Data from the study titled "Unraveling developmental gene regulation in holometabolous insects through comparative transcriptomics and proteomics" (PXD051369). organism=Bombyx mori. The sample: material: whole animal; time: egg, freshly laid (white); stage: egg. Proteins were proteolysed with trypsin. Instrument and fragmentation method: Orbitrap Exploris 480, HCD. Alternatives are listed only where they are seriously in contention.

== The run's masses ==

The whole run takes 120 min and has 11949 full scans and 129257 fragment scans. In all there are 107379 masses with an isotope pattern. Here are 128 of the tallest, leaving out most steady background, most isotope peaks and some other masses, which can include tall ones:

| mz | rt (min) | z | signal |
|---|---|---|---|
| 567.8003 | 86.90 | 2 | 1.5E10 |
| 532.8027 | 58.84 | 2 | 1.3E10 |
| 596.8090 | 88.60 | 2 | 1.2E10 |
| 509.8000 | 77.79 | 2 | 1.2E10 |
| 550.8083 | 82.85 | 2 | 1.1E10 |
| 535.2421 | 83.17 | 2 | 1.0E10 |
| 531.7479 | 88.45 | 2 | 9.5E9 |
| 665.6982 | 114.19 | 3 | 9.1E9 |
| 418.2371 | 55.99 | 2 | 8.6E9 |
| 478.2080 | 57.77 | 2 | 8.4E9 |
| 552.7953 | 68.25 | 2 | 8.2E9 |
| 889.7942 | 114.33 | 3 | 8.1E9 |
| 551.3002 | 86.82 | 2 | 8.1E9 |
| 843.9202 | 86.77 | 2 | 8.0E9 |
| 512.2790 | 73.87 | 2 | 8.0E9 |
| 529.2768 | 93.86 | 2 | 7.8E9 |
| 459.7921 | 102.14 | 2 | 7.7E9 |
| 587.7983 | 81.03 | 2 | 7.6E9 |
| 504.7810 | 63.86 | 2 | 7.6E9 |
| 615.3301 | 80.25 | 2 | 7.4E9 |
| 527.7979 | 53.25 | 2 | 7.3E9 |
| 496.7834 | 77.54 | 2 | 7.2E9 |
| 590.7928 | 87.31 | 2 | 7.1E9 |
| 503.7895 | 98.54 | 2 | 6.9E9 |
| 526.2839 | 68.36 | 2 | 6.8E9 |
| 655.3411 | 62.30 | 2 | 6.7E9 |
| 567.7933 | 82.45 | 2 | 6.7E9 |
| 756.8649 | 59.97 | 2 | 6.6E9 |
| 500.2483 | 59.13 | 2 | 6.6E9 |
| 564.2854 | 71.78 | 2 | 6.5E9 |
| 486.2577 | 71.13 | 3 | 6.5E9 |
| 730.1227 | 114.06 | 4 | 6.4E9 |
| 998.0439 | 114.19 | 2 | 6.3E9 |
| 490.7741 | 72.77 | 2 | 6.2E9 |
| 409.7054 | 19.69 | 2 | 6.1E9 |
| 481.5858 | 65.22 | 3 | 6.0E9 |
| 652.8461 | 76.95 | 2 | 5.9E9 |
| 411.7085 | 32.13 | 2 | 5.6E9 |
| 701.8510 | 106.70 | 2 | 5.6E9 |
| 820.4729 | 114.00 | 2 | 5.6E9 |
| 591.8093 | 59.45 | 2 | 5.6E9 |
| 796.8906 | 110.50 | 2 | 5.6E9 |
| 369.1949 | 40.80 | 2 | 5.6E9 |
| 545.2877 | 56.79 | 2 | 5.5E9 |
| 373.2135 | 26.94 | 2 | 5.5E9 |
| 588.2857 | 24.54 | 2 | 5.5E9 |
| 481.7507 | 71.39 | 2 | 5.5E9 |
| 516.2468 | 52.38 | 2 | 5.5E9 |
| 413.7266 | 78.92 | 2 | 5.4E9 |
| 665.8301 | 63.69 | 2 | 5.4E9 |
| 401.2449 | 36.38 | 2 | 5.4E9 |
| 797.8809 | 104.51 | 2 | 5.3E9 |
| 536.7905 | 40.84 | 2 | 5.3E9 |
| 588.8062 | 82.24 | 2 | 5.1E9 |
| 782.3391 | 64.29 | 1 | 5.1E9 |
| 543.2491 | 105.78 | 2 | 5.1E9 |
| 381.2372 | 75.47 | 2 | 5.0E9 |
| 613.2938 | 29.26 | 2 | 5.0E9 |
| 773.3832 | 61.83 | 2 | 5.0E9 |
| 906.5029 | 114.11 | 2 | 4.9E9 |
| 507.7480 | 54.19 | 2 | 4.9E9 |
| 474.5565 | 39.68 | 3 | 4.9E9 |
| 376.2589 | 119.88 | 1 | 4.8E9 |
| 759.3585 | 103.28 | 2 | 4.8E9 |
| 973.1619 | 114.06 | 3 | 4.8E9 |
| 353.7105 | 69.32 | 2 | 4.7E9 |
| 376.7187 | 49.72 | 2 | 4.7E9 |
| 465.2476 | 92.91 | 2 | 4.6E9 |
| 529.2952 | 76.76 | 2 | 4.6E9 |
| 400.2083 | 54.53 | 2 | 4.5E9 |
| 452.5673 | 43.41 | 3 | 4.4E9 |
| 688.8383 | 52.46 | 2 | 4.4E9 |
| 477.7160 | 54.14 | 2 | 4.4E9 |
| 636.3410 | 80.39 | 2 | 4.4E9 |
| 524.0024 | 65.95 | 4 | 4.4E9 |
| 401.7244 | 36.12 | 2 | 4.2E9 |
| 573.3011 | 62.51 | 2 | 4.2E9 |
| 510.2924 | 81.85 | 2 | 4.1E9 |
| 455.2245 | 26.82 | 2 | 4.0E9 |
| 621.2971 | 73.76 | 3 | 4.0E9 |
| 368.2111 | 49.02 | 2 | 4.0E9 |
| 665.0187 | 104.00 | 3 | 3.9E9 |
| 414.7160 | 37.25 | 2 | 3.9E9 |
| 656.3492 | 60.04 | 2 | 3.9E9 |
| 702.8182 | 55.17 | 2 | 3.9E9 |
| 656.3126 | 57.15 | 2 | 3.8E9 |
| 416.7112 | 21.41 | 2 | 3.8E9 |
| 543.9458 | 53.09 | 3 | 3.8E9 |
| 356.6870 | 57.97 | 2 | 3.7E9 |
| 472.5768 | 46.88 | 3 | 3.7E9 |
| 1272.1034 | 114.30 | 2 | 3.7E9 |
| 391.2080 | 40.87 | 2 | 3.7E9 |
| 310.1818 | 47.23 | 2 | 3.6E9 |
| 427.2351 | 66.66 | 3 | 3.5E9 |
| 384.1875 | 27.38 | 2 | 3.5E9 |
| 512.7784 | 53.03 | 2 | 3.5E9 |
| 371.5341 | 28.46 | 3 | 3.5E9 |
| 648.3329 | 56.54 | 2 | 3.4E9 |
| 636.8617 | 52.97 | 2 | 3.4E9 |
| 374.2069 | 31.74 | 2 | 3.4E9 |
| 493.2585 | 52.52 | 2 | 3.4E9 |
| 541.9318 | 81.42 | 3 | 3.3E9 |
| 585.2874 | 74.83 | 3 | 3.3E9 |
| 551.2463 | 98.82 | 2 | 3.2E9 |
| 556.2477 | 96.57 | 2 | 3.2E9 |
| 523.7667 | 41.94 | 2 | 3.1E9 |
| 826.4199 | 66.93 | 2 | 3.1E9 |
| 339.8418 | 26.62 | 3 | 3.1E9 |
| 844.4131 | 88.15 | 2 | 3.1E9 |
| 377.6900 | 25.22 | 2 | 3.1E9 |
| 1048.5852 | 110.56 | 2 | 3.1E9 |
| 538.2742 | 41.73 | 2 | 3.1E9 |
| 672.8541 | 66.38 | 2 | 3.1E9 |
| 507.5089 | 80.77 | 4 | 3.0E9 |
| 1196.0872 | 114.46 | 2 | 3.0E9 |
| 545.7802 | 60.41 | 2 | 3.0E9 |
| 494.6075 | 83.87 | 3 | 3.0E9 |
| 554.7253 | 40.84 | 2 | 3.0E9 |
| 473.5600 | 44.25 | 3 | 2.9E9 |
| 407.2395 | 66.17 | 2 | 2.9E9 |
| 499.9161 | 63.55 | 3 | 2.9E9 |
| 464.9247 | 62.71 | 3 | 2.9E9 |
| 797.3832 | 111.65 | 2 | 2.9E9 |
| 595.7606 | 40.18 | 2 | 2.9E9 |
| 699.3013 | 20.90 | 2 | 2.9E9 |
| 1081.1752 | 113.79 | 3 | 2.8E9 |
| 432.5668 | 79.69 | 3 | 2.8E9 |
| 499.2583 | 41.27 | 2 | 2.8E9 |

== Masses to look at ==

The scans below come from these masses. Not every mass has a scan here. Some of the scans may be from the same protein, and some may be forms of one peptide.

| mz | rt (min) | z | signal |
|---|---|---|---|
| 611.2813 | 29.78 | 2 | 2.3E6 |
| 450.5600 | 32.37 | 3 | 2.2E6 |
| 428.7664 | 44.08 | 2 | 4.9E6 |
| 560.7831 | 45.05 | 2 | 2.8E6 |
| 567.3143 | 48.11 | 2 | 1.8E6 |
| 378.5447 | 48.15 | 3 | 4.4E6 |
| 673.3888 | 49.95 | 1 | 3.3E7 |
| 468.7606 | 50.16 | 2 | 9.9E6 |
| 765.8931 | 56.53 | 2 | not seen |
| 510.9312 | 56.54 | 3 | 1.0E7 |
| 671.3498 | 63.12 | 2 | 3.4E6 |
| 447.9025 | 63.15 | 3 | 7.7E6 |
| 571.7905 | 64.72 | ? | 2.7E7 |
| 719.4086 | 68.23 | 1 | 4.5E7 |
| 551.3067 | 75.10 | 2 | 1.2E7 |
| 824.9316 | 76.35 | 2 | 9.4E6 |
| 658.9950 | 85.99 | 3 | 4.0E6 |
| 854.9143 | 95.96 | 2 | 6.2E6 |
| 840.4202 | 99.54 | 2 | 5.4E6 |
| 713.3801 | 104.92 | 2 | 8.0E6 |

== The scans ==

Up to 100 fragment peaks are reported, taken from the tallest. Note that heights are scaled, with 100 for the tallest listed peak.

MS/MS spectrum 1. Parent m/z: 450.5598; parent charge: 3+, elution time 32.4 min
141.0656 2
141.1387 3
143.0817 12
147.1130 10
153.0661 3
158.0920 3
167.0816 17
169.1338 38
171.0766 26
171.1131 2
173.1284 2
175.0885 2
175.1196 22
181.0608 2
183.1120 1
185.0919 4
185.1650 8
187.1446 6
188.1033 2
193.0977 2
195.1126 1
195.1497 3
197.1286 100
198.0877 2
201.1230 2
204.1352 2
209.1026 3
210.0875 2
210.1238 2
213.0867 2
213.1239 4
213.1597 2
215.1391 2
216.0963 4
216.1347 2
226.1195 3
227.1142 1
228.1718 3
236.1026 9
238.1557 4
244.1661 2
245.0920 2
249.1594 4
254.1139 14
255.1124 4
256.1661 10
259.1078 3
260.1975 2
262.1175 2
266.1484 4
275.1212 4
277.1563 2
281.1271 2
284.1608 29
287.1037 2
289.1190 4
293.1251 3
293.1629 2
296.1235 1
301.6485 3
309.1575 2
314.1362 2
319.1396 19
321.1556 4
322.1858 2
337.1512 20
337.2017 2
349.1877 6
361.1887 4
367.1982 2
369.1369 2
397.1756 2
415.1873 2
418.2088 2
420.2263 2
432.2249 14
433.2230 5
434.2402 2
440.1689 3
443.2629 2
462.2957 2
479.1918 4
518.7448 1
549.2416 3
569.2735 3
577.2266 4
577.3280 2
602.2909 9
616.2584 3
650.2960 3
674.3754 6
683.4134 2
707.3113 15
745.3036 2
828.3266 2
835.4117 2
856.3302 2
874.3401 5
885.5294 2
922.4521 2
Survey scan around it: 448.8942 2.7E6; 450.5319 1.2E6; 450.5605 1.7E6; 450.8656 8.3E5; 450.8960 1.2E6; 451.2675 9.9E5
Shortlist:
- AC[Carbamidomethyl]HAHVPDTTLK (confidence 90%)
Labelled peaks: y1 at 147.1130, y2 at 260.1975, b5++ at 289.1190, b3 at 369.1369, b4 at 440.1689, y4 at 462.2957, b5 at 577.2266, y5 at 577.3280, b11++ at 602.2909, y6 at 674.3754

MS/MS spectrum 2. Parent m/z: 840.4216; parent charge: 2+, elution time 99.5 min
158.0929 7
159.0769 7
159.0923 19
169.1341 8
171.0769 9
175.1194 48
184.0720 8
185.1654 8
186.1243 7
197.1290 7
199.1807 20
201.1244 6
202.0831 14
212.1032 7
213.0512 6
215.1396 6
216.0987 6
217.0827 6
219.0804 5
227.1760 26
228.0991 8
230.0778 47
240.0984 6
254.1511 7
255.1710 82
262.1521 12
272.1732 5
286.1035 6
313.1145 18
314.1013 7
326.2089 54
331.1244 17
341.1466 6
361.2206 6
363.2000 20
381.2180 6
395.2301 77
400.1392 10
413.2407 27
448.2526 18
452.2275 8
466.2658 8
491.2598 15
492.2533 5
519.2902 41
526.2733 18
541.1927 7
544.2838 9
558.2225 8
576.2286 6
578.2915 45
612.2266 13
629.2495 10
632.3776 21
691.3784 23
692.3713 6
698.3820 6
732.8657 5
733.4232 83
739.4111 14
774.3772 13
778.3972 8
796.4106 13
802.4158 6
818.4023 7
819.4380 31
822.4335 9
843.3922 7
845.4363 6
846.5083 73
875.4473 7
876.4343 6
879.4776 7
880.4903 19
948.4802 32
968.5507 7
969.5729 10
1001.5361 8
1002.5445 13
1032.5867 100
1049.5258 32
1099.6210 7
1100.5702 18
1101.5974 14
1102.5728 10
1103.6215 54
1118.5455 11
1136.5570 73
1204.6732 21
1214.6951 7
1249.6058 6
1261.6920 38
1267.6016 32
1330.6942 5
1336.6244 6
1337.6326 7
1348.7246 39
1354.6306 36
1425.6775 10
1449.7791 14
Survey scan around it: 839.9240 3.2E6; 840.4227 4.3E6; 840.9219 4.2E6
Shortlist:
- NDTSGTAWITIASSVR as its M+1 isotope (confidence 99%)
Labelled peaks: y1-NH3 at 158.0929, int(GT) at 159.0769, immonium W at 159.0923, y1 at 175.1194, int(IT-H2O) at 197.1290, a2 at 202.0831, b2-NH3 at 213.0512, int(IT) at 215.1396, int(DT) at 217.0827, b2 at 230.0778, b3-H2O at 313.1145, b3-NH3 at 314.1013, b3 at 331.1244, y3 at 361.2206, y4 at 448.2526, y5 at 519.2902, b6-H2O at 558.2225, b6 at 576.2286, b7-H2O at 629.2495, y6 at 632.3776, y7 at 733.4232, y8 at 846.5083, y9 at 1032.5867, y10 at 1103.6215, y11 at 1204.6732, y12 at 1261.6920, y13 at 1348.7246, y14 at 1449.7791

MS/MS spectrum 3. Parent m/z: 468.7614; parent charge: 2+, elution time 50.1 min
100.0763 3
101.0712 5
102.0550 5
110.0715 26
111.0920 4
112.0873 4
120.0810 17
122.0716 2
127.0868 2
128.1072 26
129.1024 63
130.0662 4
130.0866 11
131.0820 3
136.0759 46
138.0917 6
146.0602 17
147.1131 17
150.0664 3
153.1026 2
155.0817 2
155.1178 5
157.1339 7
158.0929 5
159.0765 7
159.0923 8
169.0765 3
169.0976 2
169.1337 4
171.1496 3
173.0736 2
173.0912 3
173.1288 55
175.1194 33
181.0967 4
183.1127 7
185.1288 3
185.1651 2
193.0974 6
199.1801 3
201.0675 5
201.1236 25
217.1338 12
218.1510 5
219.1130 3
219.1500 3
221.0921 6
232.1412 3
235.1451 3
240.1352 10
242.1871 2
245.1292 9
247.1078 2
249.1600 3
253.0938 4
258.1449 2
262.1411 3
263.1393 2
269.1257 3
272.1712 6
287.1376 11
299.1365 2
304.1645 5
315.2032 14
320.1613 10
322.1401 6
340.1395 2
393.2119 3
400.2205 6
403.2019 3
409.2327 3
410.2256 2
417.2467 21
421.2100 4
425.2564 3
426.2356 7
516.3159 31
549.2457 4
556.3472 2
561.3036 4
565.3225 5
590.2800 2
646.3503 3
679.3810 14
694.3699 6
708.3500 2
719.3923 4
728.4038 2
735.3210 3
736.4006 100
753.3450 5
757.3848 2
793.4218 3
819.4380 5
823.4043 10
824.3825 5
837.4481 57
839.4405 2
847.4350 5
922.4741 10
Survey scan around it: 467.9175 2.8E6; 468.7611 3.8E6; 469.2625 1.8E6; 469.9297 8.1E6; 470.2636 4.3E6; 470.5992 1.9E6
Shortlist:
- VTGYVIER (confidence 99%)
Labelled peaks: immonium E at 102.0550, immonium R-NH3 at 112.0873, int(TG-CO) at 131.0820, immonium Y at 136.0759, y1-NH3 at 158.0929, int(TG) at 159.0765, a2 at 173.1288, y1 at 175.1194, b2-H2O at 183.1127, int(GY-CO) at 193.0974, b2 at 201.1236, int(GY) at 221.0921, int(YV-CO) at 235.1451, b3-H2O at 240.1352, b3 at 258.1449, int(YV) at 263.1393, y2-NH3 at 287.1376, y2 at 304.1645, int(GYV) at 320.1613, int(TGY) at 322.1401, a4 at 393.2119, y3-NH3 at 400.2205, b4-H2O at 403.2019, y7-H2O++ at 410.2256, y3 at 417.2467, b4 at 421.2100, y4 at 516.3159, y5 at 679.3810, y6 at 736.4006, y7-H2O at 819.4380, y7 at 837.4481

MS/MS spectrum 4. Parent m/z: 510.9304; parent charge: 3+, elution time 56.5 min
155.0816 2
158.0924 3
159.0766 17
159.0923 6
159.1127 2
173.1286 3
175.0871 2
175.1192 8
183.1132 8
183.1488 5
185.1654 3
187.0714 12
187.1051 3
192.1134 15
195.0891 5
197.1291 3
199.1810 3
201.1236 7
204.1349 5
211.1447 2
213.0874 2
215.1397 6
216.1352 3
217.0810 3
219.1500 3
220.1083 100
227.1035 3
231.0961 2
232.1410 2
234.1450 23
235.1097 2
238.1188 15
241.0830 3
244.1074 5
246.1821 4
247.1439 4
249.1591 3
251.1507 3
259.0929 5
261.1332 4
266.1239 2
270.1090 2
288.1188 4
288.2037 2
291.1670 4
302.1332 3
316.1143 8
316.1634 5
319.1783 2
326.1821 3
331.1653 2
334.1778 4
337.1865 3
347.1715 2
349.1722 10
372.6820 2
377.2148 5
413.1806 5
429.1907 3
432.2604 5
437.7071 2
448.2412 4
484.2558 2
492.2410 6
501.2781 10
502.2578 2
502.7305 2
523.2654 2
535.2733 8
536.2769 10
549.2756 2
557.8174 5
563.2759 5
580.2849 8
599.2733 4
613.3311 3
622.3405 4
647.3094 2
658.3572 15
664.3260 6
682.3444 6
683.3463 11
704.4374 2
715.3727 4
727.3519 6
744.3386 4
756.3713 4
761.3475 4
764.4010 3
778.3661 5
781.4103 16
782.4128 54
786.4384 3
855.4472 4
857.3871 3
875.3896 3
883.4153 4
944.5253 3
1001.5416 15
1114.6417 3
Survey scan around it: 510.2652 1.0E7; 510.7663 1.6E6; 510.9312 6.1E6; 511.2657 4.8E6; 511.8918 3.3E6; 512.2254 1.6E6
Shortlist:
- TGEEIGGTKPEWVK (confidence 99%)
Labelled peaks: b2 at 159.0766, immonium W at 159.0923, y2 at 246.1821, b3-H2O at 270.1090, b3 at 288.1188, y3 at 432.2604, y9++ at 501.2781, y10++ at 557.8174, y11-H2O++ at 613.3311, y11++ at 622.3405, y5 at 658.3572, y13++ at 715.3727, y8 at 944.5253, y9 at 1001.5416, y10 at 1114.6417

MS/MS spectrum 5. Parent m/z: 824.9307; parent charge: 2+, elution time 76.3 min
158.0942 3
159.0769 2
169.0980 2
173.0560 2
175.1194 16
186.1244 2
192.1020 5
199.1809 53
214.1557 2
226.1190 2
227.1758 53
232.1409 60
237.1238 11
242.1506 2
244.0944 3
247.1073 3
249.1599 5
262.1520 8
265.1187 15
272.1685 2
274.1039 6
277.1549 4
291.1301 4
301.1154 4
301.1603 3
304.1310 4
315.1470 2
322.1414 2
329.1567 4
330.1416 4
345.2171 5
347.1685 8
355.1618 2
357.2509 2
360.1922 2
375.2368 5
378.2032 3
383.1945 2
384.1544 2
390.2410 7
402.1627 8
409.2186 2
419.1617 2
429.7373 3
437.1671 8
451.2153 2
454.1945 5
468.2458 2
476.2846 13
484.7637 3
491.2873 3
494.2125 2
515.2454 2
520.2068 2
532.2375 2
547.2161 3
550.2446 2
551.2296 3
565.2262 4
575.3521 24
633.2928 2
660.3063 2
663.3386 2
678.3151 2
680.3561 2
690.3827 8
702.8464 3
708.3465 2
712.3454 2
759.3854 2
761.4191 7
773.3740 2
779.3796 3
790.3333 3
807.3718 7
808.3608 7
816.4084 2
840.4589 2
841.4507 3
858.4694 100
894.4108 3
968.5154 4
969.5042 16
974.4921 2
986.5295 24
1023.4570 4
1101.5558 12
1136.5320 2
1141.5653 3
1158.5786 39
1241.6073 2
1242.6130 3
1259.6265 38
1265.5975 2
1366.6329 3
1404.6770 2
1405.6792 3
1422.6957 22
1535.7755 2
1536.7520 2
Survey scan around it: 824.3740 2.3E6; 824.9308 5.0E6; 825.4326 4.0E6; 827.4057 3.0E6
Shortlist:
- ILYTGDQPADVTLSR (confidence 99%)
Labelled peaks: y1-NH3 at 158.0942, int(TG) at 159.0769, int(PA) at 169.0980, int(GD) at 173.0560, y1 at 175.1194, a2 at 199.1809, int(QP) at 226.1190, b2 at 227.1758, int(YT-CO) at 237.1238, int(DQ) at 244.0944, int(YT-H2O) at 247.1073, int(LY-CO) at 249.1599, y2 at 262.1520, int(YT) at 265.1187, int(TGD) at 274.1039, int(LY) at 277.1549, int(GDQ) at 301.1154, int(YTG-H2O) at 304.1310, int(YTG) at 322.1414, int(LYT-H2O) at 360.1922, y3 at 375.2368, int(LYT) at 378.2032, int(PADV) at 383.1945, b3 at 390.2410, int(TGDQ) at 402.1627, y8++ at 429.7373, int(YTGD) at 437.1671, y4 at 476.2846, y9-H2O++ at 484.7637, b4 at 491.2873, y5 at 575.3521, b6 at 663.3386, y6 at 690.3827, y13-H2O++ at 702.8464, y14-H2O++ at 759.3854, y7 at 761.4191, y8-H2O at 840.4589, y8-NH3 at 841.4507, y8 at 858.4694, y9-H2O at 968.5154, y9-NH3 at 969.5042, y9 at 986.5295, y10 at 1101.5558, y11 at 1158.5786, y12-H2O at 1241.6073, y12 at 1259.6265, y13-H2O at 1404.6770, y13-H2O M+1 at 1405.6792, y13 at 1422.6957, y14 at 1535.7755

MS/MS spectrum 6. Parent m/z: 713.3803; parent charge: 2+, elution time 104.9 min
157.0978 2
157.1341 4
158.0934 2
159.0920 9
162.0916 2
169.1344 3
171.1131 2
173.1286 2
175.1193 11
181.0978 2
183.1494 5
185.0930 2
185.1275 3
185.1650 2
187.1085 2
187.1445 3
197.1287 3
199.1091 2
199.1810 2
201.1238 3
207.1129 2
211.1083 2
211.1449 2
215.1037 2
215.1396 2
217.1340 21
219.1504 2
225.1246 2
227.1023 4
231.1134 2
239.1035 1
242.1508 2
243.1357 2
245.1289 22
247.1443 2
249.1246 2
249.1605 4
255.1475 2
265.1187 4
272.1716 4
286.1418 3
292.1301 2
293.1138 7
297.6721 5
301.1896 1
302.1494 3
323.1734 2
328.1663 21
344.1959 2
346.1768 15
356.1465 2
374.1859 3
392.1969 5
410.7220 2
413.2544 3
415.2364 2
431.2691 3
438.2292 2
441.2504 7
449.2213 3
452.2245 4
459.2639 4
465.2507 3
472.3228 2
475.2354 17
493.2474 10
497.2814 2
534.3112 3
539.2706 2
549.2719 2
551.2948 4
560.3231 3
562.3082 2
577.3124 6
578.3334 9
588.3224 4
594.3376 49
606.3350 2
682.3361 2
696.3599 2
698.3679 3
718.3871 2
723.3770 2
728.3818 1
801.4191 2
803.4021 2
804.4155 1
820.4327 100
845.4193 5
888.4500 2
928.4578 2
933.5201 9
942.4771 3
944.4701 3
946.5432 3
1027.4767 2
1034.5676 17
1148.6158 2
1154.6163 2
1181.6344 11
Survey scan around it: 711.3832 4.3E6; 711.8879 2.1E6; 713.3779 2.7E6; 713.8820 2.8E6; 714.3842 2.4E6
Shortlist:
- FPFTIPEPPGAPR (confidence 99%)
Labelled peaks: y1-NH3 at 158.0934, y1 at 175.1193, int(IP-CO) at 183.1494, int(TI-CO) at 187.1445, int(TI-H2O) at 197.1287, int(PE-CO) at 199.1091, int(IP) at 211.1449, int(TI) at 215.1396, a2 at 217.1340, int(PE) at 227.1023, int(FT-H2O) at 231.1134, b2 at 245.1289, int(FT) at 249.1246, y2-NH3 at 255.1475, y2 at 272.1716, y6++ at 297.6721, int(PPGA) at 323.1734, int(PFT-H2O) at 328.1663, int(PFT) at 346.1768, b3-H2O at 374.1859, b3 at 392.1969, y8++ at 410.7220, int(PFTI) at 459.2639, a4 at 465.2507, b4-H2O at 475.2354, b4 at 493.2474, y5 at 497.2814, int(PEPPGA) at 549.2719, y6-NH3 at 577.3124, a5 at 578.3334, b5-H2O at 588.3224, y6 at 594.3376, b5 at 606.3350, y7 at 723.3770, y8-NH3 at 803.4021, y8 at 820.4327, y9 at 933.5201, y10 at 1034.5676, y11 at 1181.6344

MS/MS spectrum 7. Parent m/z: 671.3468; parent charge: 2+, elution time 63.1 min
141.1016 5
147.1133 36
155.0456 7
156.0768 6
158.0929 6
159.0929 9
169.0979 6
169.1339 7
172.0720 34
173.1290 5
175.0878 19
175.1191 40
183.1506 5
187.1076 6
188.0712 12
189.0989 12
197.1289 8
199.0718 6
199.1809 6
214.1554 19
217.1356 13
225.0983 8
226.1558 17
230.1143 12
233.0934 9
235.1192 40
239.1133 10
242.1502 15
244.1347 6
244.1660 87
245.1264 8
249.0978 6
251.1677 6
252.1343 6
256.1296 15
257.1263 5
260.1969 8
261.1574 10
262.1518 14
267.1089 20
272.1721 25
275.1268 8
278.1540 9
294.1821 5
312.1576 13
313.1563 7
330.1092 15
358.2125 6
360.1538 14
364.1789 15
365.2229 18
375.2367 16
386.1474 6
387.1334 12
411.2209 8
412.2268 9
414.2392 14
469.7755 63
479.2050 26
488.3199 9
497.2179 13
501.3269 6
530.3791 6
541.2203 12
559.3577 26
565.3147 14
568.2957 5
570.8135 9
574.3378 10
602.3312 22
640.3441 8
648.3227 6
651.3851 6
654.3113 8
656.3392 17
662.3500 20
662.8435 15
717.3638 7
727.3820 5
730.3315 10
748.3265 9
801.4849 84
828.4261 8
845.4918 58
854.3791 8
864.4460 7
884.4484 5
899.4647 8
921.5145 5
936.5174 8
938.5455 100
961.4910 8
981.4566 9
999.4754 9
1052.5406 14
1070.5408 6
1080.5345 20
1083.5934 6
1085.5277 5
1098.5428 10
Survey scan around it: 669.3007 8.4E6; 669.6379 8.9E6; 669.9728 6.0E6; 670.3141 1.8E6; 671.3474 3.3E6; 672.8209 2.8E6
Shortlist:
- HPFDPPGPPGVPK (confidence 90%)
Labelled peaks: y1 at 147.1133, y2-H2O at 226.1558, b2 at 235.1192, y2 at 244.1660, int(PPG) at 252.1343, int(PFD) at 360.1538, b3-H2O at 364.1789, b4-H2O at 479.2050, b4 at 497.2179, y7 at 651.3851, prec-H2O++ at 662.3500, prec-NH3++ at 662.8435, b7-H2O at 730.3315, y9 at 845.4918, b10-H2O at 981.4566, b10 at 999.4754, a11 at 1070.5408, b11-H2O at 1080.5345, b11 at 1098.5428

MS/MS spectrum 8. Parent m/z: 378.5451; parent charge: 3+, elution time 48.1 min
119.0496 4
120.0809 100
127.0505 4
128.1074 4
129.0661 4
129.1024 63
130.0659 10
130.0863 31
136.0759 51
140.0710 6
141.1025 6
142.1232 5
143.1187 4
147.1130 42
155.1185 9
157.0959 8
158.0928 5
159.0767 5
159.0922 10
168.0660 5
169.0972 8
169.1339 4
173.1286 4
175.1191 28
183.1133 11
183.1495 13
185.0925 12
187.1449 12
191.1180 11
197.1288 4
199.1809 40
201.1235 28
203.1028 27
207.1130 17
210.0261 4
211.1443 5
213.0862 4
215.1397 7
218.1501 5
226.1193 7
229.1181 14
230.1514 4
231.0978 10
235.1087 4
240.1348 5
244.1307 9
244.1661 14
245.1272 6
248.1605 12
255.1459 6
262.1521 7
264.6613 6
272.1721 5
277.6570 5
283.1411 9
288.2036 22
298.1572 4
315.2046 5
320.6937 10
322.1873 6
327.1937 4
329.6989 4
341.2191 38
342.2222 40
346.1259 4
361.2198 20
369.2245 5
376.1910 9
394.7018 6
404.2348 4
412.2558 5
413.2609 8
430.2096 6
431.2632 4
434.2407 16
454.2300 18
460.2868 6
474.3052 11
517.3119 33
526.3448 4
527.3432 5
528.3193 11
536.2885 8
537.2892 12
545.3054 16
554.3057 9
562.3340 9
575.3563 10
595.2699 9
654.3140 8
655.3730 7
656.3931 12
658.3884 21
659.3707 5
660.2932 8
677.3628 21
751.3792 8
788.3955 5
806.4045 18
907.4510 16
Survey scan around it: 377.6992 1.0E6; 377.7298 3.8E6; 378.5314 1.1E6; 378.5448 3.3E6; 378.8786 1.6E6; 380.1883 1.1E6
Shortlist:
- LITEDKWTK (confidence 99%)
Labelled peaks: y1-H2O at 129.1024, y1-NH3 at 130.0863, y1 at 147.1130, immonium W at 159.0922, a2 at 199.1809, y2-H2O at 230.1514, y2 at 248.1605, int(TED) at 346.1259, y6-H2O++ at 394.7018, int(DKW) at 430.2096, y3 at 434.2407, y7++ at 454.2300, y4-NH3 at 545.3054, y4 at 562.3340, y5 at 677.3628, y6-H2O at 788.3955, y6 at 806.4045, y7 at 907.4510

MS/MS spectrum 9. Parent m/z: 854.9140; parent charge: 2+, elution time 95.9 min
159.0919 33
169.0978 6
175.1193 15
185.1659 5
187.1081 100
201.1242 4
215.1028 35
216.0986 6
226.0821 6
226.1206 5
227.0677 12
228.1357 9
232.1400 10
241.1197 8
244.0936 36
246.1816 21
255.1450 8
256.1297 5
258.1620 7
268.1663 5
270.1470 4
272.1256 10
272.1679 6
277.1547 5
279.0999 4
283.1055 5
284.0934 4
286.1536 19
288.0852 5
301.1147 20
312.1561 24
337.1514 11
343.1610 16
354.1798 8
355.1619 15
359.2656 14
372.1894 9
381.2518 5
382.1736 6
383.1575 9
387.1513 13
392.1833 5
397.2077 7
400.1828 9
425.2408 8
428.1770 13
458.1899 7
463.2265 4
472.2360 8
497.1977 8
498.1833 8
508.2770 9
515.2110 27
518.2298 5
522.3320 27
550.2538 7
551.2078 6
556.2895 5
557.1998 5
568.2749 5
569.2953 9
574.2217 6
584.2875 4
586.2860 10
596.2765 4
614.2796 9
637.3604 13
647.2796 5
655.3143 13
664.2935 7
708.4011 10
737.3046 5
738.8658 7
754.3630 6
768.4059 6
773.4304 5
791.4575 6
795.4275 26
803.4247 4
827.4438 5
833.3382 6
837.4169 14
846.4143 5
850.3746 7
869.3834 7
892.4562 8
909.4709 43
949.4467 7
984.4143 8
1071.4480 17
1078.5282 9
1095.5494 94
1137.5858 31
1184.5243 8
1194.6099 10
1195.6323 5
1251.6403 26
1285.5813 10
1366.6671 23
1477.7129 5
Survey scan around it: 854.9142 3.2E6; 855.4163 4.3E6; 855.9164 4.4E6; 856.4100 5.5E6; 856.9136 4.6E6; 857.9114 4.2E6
Shortlist:
- DVQDGVWNSADYLVK (confidence 99%)
Labelled peaks: immonium W at 159.0919, a2 at 187.1081, b2 at 215.1028, int(QD-CO) at 216.0986, int(VQ) at 228.1357, int(QD) at 244.0936, y2 at 246.1816, int(VW-CO) at 258.1620, int(DGV) at 272.1256, int(YL) at 277.1547, int(DY) at 279.0999, int(VW) at 286.1536, int(QDG) at 301.1147, b3 at 343.1610, y3 at 359.2656, int(DYL) at 392.1833, int(VQDG) at 400.1828, b4 at 458.1899, b5-H2O at 497.1977, b5-NH3 at 498.1833, b5 at 515.2110, y4 at 522.3320, a6 at 586.2860, b6 at 614.2796, y5 at 637.3604, y6 at 708.4011, y13-H2O++ at 738.8658, y7 at 795.4275, y8 at 909.4709, b9-NH3 at 984.4143, y9-NH3 at 1078.5282, y9 at 1095.5494, y10 at 1194.6099, y11 at 1251.6403, y12 at 1366.6671, y13-NH3 at 1477.7129

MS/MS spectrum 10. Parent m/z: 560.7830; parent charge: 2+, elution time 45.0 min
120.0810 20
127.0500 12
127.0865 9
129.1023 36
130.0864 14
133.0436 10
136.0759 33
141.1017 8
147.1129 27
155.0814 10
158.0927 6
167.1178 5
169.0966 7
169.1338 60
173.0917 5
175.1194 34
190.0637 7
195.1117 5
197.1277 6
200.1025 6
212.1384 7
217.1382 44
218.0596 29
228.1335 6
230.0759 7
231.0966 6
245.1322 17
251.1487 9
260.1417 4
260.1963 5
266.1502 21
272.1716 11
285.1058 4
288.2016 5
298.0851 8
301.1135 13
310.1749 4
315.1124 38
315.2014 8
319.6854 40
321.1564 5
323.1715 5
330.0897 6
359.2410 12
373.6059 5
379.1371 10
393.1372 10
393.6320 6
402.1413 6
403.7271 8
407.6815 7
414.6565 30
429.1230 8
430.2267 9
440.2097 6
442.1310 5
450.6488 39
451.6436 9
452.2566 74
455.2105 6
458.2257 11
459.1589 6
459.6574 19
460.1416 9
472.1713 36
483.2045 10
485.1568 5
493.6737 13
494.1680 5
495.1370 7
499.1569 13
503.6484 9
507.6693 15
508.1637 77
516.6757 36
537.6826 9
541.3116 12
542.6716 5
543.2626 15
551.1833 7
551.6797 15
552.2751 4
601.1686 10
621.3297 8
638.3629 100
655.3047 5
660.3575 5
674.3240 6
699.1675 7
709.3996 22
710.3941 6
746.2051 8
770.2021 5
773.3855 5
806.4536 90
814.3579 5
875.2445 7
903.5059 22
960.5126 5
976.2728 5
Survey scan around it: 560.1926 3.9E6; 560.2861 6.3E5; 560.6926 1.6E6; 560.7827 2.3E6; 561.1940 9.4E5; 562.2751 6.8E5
Shortlist:
- C[Carbamidomethyl]GPPAPPTAPR (confidence 99%)
Labelled peaks: a1 at 133.0436, y1-NH3 at 158.0927, y1 at 175.1194, a2 at 190.0637, b2 at 218.0596, int(PPA) at 266.1502, y2 at 272.1716, b3 at 315.1124, y6++ at 319.6854, int(GPPA) at 323.1715, y8++ at 403.7271, y9++ at 452.2566, a5 at 455.2105, b5 at 483.2045, y5 at 541.3116, prec-NH3++ at 552.2751, y6 at 638.3629, y7 at 709.3996, y8 at 806.4536, y9 at 903.5059

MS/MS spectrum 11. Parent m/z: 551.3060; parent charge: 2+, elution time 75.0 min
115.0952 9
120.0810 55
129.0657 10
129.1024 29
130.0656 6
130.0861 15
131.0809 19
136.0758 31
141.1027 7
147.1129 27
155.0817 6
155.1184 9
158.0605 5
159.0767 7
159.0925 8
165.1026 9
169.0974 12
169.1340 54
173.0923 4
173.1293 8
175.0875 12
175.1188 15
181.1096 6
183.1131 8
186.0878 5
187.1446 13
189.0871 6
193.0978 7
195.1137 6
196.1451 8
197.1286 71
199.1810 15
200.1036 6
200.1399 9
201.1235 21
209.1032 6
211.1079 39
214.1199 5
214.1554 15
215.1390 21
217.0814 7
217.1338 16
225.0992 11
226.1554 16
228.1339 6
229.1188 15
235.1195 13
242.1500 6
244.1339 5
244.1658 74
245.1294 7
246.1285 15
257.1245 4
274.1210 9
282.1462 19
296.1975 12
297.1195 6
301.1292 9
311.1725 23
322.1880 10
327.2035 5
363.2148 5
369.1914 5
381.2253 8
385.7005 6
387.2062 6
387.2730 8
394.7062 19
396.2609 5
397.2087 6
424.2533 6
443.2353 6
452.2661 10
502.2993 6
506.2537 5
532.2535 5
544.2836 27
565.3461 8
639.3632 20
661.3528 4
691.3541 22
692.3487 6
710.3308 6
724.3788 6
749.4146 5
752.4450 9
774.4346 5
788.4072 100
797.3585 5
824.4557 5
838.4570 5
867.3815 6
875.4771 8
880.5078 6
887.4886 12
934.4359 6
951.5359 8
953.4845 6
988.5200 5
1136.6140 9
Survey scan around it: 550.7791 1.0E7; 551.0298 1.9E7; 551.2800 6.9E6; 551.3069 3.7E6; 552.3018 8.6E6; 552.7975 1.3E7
Shortlist:
- ITVPFTGNPR (confidence 99%)
Labelled peaks: immonium F at 120.0810, y1 at 175.1188, a2 at 187.1446, b2-H2O at 197.1286, b2 at 215.1390, b3-H2O at 296.1975, y3-NH3 at 369.1914, y7-H2O++ at 385.7005, y7++ at 394.7062, y4 at 443.2353, y5 at 544.2836, y6 at 691.3541, y7 at 788.4072, y9 at 988.5200

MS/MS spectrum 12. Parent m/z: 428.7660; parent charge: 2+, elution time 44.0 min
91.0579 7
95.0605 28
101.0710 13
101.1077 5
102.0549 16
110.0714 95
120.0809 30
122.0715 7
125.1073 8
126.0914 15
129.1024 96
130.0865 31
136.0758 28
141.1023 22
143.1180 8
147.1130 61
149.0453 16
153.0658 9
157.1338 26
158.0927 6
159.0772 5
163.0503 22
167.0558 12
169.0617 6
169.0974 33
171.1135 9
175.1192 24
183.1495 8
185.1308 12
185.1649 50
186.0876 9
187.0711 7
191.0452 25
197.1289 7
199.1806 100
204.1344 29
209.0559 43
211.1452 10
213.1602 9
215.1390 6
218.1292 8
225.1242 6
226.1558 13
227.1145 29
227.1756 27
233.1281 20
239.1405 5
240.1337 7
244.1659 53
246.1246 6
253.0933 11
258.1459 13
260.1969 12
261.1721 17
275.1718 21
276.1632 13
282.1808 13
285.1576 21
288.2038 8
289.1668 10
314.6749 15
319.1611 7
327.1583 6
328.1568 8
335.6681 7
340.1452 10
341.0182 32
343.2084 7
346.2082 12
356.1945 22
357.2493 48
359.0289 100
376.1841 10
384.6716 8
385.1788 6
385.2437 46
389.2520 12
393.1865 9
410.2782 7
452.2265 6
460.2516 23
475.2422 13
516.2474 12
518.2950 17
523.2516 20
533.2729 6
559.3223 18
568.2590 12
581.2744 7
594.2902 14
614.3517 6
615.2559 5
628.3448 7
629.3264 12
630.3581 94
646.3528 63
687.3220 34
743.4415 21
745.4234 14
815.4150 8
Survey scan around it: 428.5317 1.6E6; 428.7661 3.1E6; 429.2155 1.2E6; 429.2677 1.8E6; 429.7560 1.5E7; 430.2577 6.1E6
Shortlist:
- IIAVNAAGK (confidence 99%)
Labelled peaks: immonium K at 101.1077, y1-H2O at 129.1024, y1-NH3 at 130.0865, y1 at 147.1130, a2 at 199.1806, y2 at 204.1344, b2 at 227.1756, y3-NH3 at 258.1459, y3 at 275.1718, int(AVN) at 285.1576, y4 at 346.2082, int(AVNA) at 356.1945, y5 at 460.2516, y6 at 559.3223, y7 at 630.3581, y8 at 743.4415

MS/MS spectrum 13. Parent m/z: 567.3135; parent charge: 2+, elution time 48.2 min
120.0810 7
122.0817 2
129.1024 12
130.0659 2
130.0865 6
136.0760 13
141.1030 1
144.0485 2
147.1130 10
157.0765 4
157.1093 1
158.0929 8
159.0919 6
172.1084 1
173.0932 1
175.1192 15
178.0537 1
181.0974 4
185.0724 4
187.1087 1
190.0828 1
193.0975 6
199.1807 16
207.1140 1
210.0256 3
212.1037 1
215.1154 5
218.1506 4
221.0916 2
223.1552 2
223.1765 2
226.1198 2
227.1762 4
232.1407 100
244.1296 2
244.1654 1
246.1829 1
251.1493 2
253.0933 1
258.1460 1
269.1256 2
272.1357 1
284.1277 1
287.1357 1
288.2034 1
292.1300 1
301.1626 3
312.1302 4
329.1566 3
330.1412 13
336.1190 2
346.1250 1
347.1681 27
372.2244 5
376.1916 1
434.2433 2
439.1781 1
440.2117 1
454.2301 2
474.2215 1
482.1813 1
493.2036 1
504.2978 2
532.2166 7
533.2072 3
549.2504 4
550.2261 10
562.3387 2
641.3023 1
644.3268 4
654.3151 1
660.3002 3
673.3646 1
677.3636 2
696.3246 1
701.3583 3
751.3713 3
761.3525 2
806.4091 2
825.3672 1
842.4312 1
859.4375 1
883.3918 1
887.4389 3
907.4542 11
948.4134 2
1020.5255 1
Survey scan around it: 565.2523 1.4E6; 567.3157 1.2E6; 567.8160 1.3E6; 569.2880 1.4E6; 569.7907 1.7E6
The same neutral mass as scan 8, in a different charge state and at about the same time. Shared peaks include scan 8's y1, y3, y4, y5, y6, y7 and y7++.
Shortlist:
- LITEDKWTK (confidence 99%)
Labelled peaks: y1-H2O at 129.1024, y1-NH3 at 130.0865, y1 at 147.1130, immonium W at 159.0919, a2 at 199.1807, b2 at 227.1762, y3 at 434.2433, y7++ at 454.2301, y4 at 562.3387, y5 at 677.3636, y6 at 806.4091, y7 at 907.4542

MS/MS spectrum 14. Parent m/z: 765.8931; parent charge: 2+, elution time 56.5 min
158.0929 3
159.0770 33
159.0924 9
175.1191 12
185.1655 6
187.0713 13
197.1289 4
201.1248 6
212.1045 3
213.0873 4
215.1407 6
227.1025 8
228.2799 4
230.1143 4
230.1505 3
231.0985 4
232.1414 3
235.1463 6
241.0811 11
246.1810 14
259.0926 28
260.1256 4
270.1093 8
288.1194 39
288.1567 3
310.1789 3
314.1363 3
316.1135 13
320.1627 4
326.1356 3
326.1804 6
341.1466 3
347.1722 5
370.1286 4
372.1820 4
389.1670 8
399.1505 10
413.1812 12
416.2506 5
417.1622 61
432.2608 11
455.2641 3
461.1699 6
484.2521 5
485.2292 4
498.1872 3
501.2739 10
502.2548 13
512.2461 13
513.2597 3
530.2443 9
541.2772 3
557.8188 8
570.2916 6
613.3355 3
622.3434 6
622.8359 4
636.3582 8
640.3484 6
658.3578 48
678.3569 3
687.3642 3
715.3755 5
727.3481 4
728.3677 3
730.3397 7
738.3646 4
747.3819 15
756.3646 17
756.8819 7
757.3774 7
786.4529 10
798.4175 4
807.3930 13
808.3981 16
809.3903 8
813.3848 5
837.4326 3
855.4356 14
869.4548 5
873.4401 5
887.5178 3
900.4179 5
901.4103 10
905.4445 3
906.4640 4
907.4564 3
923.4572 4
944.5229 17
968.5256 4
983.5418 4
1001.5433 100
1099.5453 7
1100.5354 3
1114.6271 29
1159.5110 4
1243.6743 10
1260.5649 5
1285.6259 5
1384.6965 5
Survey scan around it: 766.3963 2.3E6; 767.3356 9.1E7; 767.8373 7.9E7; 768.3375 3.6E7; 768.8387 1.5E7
The same neutral mass as scan 4, in a different charge state and at about the same time. The peaks in common include that scan's y5, y8, y9, y9++, y10, y10++, y11++ and y13++.
Shortlist:
- TGEEIGGTKPEWVK (confidence 99%)
Labelled peaks: b2 at 159.0770, immonium W at 159.0924, int(GE) at 187.0713, int(PE) at 227.1025, int(TK) at 230.1505, int(EE-CO) at 231.0985, int(EE-H2O) at 241.0811, y2 at 246.1810, int(EE) at 259.0926, a3 at 260.1256, b3-H2O at 270.1093, b3 at 288.1194, int(GEE) at 316.1135, a4 at 389.1670, b4-H2O at 399.1505, int(PEW) at 413.1812, b4 at 417.1622, y3 at 432.2608, y9++ at 501.2739, a5 at 502.2548, b5 at 530.2443, int(KPEW) at 541.2772, y10++ at 557.8188, y11-H2O++ at 613.3355, y11++ at 622.3434, y5-H2O at 640.3484, y5 at 658.3578, y12-NH3++ at 678.3569, y13++ at 715.3755, prec-H2O++ at 756.8819, prec-NH3++ at 757.3774, y6 at 786.4529, b9-H2O at 855.4356, b9 at 873.4401, y8 at 944.5229, y9-H2O at 983.5418, y9 at 1001.5433, b11 at 1099.5453, y10 at 1114.6271, y11 at 1243.6743, b12 at 1285.6259, b13 at 1384.6965

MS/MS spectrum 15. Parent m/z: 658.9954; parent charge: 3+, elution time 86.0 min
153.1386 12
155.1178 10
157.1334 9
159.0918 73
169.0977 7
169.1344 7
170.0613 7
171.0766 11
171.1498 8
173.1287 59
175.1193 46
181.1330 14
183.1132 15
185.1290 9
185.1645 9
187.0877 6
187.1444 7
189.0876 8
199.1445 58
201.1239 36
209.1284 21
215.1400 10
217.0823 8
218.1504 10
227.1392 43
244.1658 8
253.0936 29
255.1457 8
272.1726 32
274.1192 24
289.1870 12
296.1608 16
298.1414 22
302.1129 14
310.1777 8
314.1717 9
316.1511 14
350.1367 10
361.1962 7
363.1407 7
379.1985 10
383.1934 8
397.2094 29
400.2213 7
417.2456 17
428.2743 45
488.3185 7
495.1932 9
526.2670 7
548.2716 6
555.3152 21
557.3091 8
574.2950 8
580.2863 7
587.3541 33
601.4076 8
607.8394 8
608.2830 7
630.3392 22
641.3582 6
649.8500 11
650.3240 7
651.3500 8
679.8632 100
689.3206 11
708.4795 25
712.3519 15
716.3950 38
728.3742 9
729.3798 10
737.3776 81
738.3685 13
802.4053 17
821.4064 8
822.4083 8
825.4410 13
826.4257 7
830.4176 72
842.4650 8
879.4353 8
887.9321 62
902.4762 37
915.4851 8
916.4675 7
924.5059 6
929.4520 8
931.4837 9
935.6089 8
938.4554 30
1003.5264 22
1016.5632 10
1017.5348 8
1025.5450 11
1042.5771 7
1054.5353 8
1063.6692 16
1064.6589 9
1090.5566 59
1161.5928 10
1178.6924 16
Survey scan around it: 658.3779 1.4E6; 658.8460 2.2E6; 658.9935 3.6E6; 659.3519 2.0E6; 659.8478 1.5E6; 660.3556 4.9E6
Shortlist:
- VTDWDGSTATVLWDRPR (confidence 99%)
Labelled peaks: immonium W at 159.0918, int(ST-H2O) at 171.0766, a2 at 173.1287, y1 at 175.1193, b2-H2O at 183.1132, int(ST) at 189.0876, b2 at 201.1239, int(TD) at 217.0823, y2-NH3 at 255.1457, y2 at 272.1726, int(DW-CO) at 274.1192, b3-H2O at 298.1414, int(DW) at 302.1129, b3 at 316.1511, y3 at 428.2743, y9++ at 557.3091, y10++ at 607.8394, y11++ at 651.3500, y12++ at 679.8632, y5-NH3 at 712.3519, y13-H2O++ at 728.3742, y5 at 729.3798, y13++ at 737.3776, y14-H2O++ at 821.4064, y6-NH3 at 825.4410, y14++ at 830.4176, y6 at 842.4650, y15++ at 887.9321, y7-NH3 at 924.5059, y16-H2O++ at 929.4520, y16++ at 938.4554, y8 at 1042.5771

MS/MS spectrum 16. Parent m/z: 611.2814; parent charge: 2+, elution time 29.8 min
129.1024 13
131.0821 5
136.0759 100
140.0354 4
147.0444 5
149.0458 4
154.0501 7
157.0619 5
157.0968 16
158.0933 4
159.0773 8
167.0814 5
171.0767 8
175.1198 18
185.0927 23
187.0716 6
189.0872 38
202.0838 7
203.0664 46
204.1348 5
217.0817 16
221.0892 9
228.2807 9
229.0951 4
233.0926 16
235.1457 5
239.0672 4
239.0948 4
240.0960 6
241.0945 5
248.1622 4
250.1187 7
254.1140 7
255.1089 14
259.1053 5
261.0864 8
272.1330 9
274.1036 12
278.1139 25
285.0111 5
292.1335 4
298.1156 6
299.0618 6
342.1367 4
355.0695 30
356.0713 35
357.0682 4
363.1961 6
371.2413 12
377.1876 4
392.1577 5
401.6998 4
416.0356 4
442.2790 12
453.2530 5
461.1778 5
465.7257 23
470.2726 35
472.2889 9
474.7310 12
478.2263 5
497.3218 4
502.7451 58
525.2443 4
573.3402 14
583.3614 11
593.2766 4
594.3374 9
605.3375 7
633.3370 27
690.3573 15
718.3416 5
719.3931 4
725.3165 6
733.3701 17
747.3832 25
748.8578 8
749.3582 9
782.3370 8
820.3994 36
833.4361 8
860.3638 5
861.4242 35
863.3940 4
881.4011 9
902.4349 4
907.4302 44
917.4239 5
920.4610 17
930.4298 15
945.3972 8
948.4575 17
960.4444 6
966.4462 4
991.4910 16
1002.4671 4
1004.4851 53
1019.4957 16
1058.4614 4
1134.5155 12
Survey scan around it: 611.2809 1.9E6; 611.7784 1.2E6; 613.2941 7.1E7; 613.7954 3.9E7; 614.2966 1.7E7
Shortlist:
- SEPSSC[Carbamidomethyl]TTPVR as its M+1 isotope (confidence 99%)
Labelled peaks: y1-NH3 at 158.0933, y1 at 175.1198, a2 at 189.0872, b2 at 217.0817, y3 at 371.2413, y7-H2O++ at 401.6998, y4 at 472.2889, y9++ at 502.7451, y5 at 573.3402, y6 at 733.3701, y7 at 820.3994, y8 at 907.4302, y9 at 1004.4851

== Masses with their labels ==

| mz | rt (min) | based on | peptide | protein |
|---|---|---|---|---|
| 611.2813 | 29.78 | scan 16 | SEPSSC[Carbamidomethyl]TTPVR as its M+1 isotope | Hemolin (A0A8R2M820) |
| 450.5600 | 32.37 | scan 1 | AC[Carbamidomethyl]HAHVPDTTLK | Hemolin (A0A8R2M820) |
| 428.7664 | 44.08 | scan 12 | IIAVNAAGK | Hemolin (A0A8R2M820) |
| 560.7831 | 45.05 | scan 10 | C[Carbamidomethyl]GPPAPPTAPR | Hemolin (A0A8R2M820) |
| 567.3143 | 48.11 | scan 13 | LITEDKWTK | Hemolin (A0A8R2M820) |
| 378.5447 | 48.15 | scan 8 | LITEDKWTK | Hemolin (A0A8R2M820) |
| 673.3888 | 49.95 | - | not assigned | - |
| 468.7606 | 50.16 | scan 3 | VTGYVIER | Hemolin (A0A8R2M820) |
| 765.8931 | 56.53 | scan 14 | TGEEIGGTKPEWVK | Hemolin (A0A8R2M820) |
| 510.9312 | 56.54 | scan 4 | TGEEIGGTKPEWVK | Hemolin (A0A8R2M820) |
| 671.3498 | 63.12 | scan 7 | HPFDPPGPPGVPK | Hemolin (A0A8R2M820) |
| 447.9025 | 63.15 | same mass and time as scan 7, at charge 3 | HPFDPPGPPGVPK | Hemolin (A0A8R2M820) |
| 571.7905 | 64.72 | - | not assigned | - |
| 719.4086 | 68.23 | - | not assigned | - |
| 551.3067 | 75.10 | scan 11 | ITVPFTGNPR | Hemolin (A0A8R2M820) |
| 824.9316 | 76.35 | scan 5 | ILYTGDQPADVTLSR | Hemolin (A0A8R2M820) |
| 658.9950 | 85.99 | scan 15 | VTDWDGSTATVLWDRPR | Hemolin (A0A8R2M820) |
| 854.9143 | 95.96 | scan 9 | DVQDGVWNSADYLVK | Hemolin (A0A8R2M820) |
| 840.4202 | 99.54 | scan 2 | NDTSGTAWITIASSVR as its M+1 isotope | Hemolin (A0A8R2M820) |
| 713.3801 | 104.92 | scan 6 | FPFTIPEPPGAPR | Hemolin (A0A8R2M820) |

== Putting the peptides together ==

- Scans 1, 2, 3, 4, 5, 6, 7, 8, 9, 10, 11, 12, 13, 14, 15 and 16: 14 peptides of Hemolin (A0A8R2M820). These scans cover residues 7706-7718, 7751-7771, 7833-7842, 8002-8031, 8047-8061, 8104-8114, 8138-8145, 8181-8214, 8325-8339 and 8437-8452 of its 9878 residues.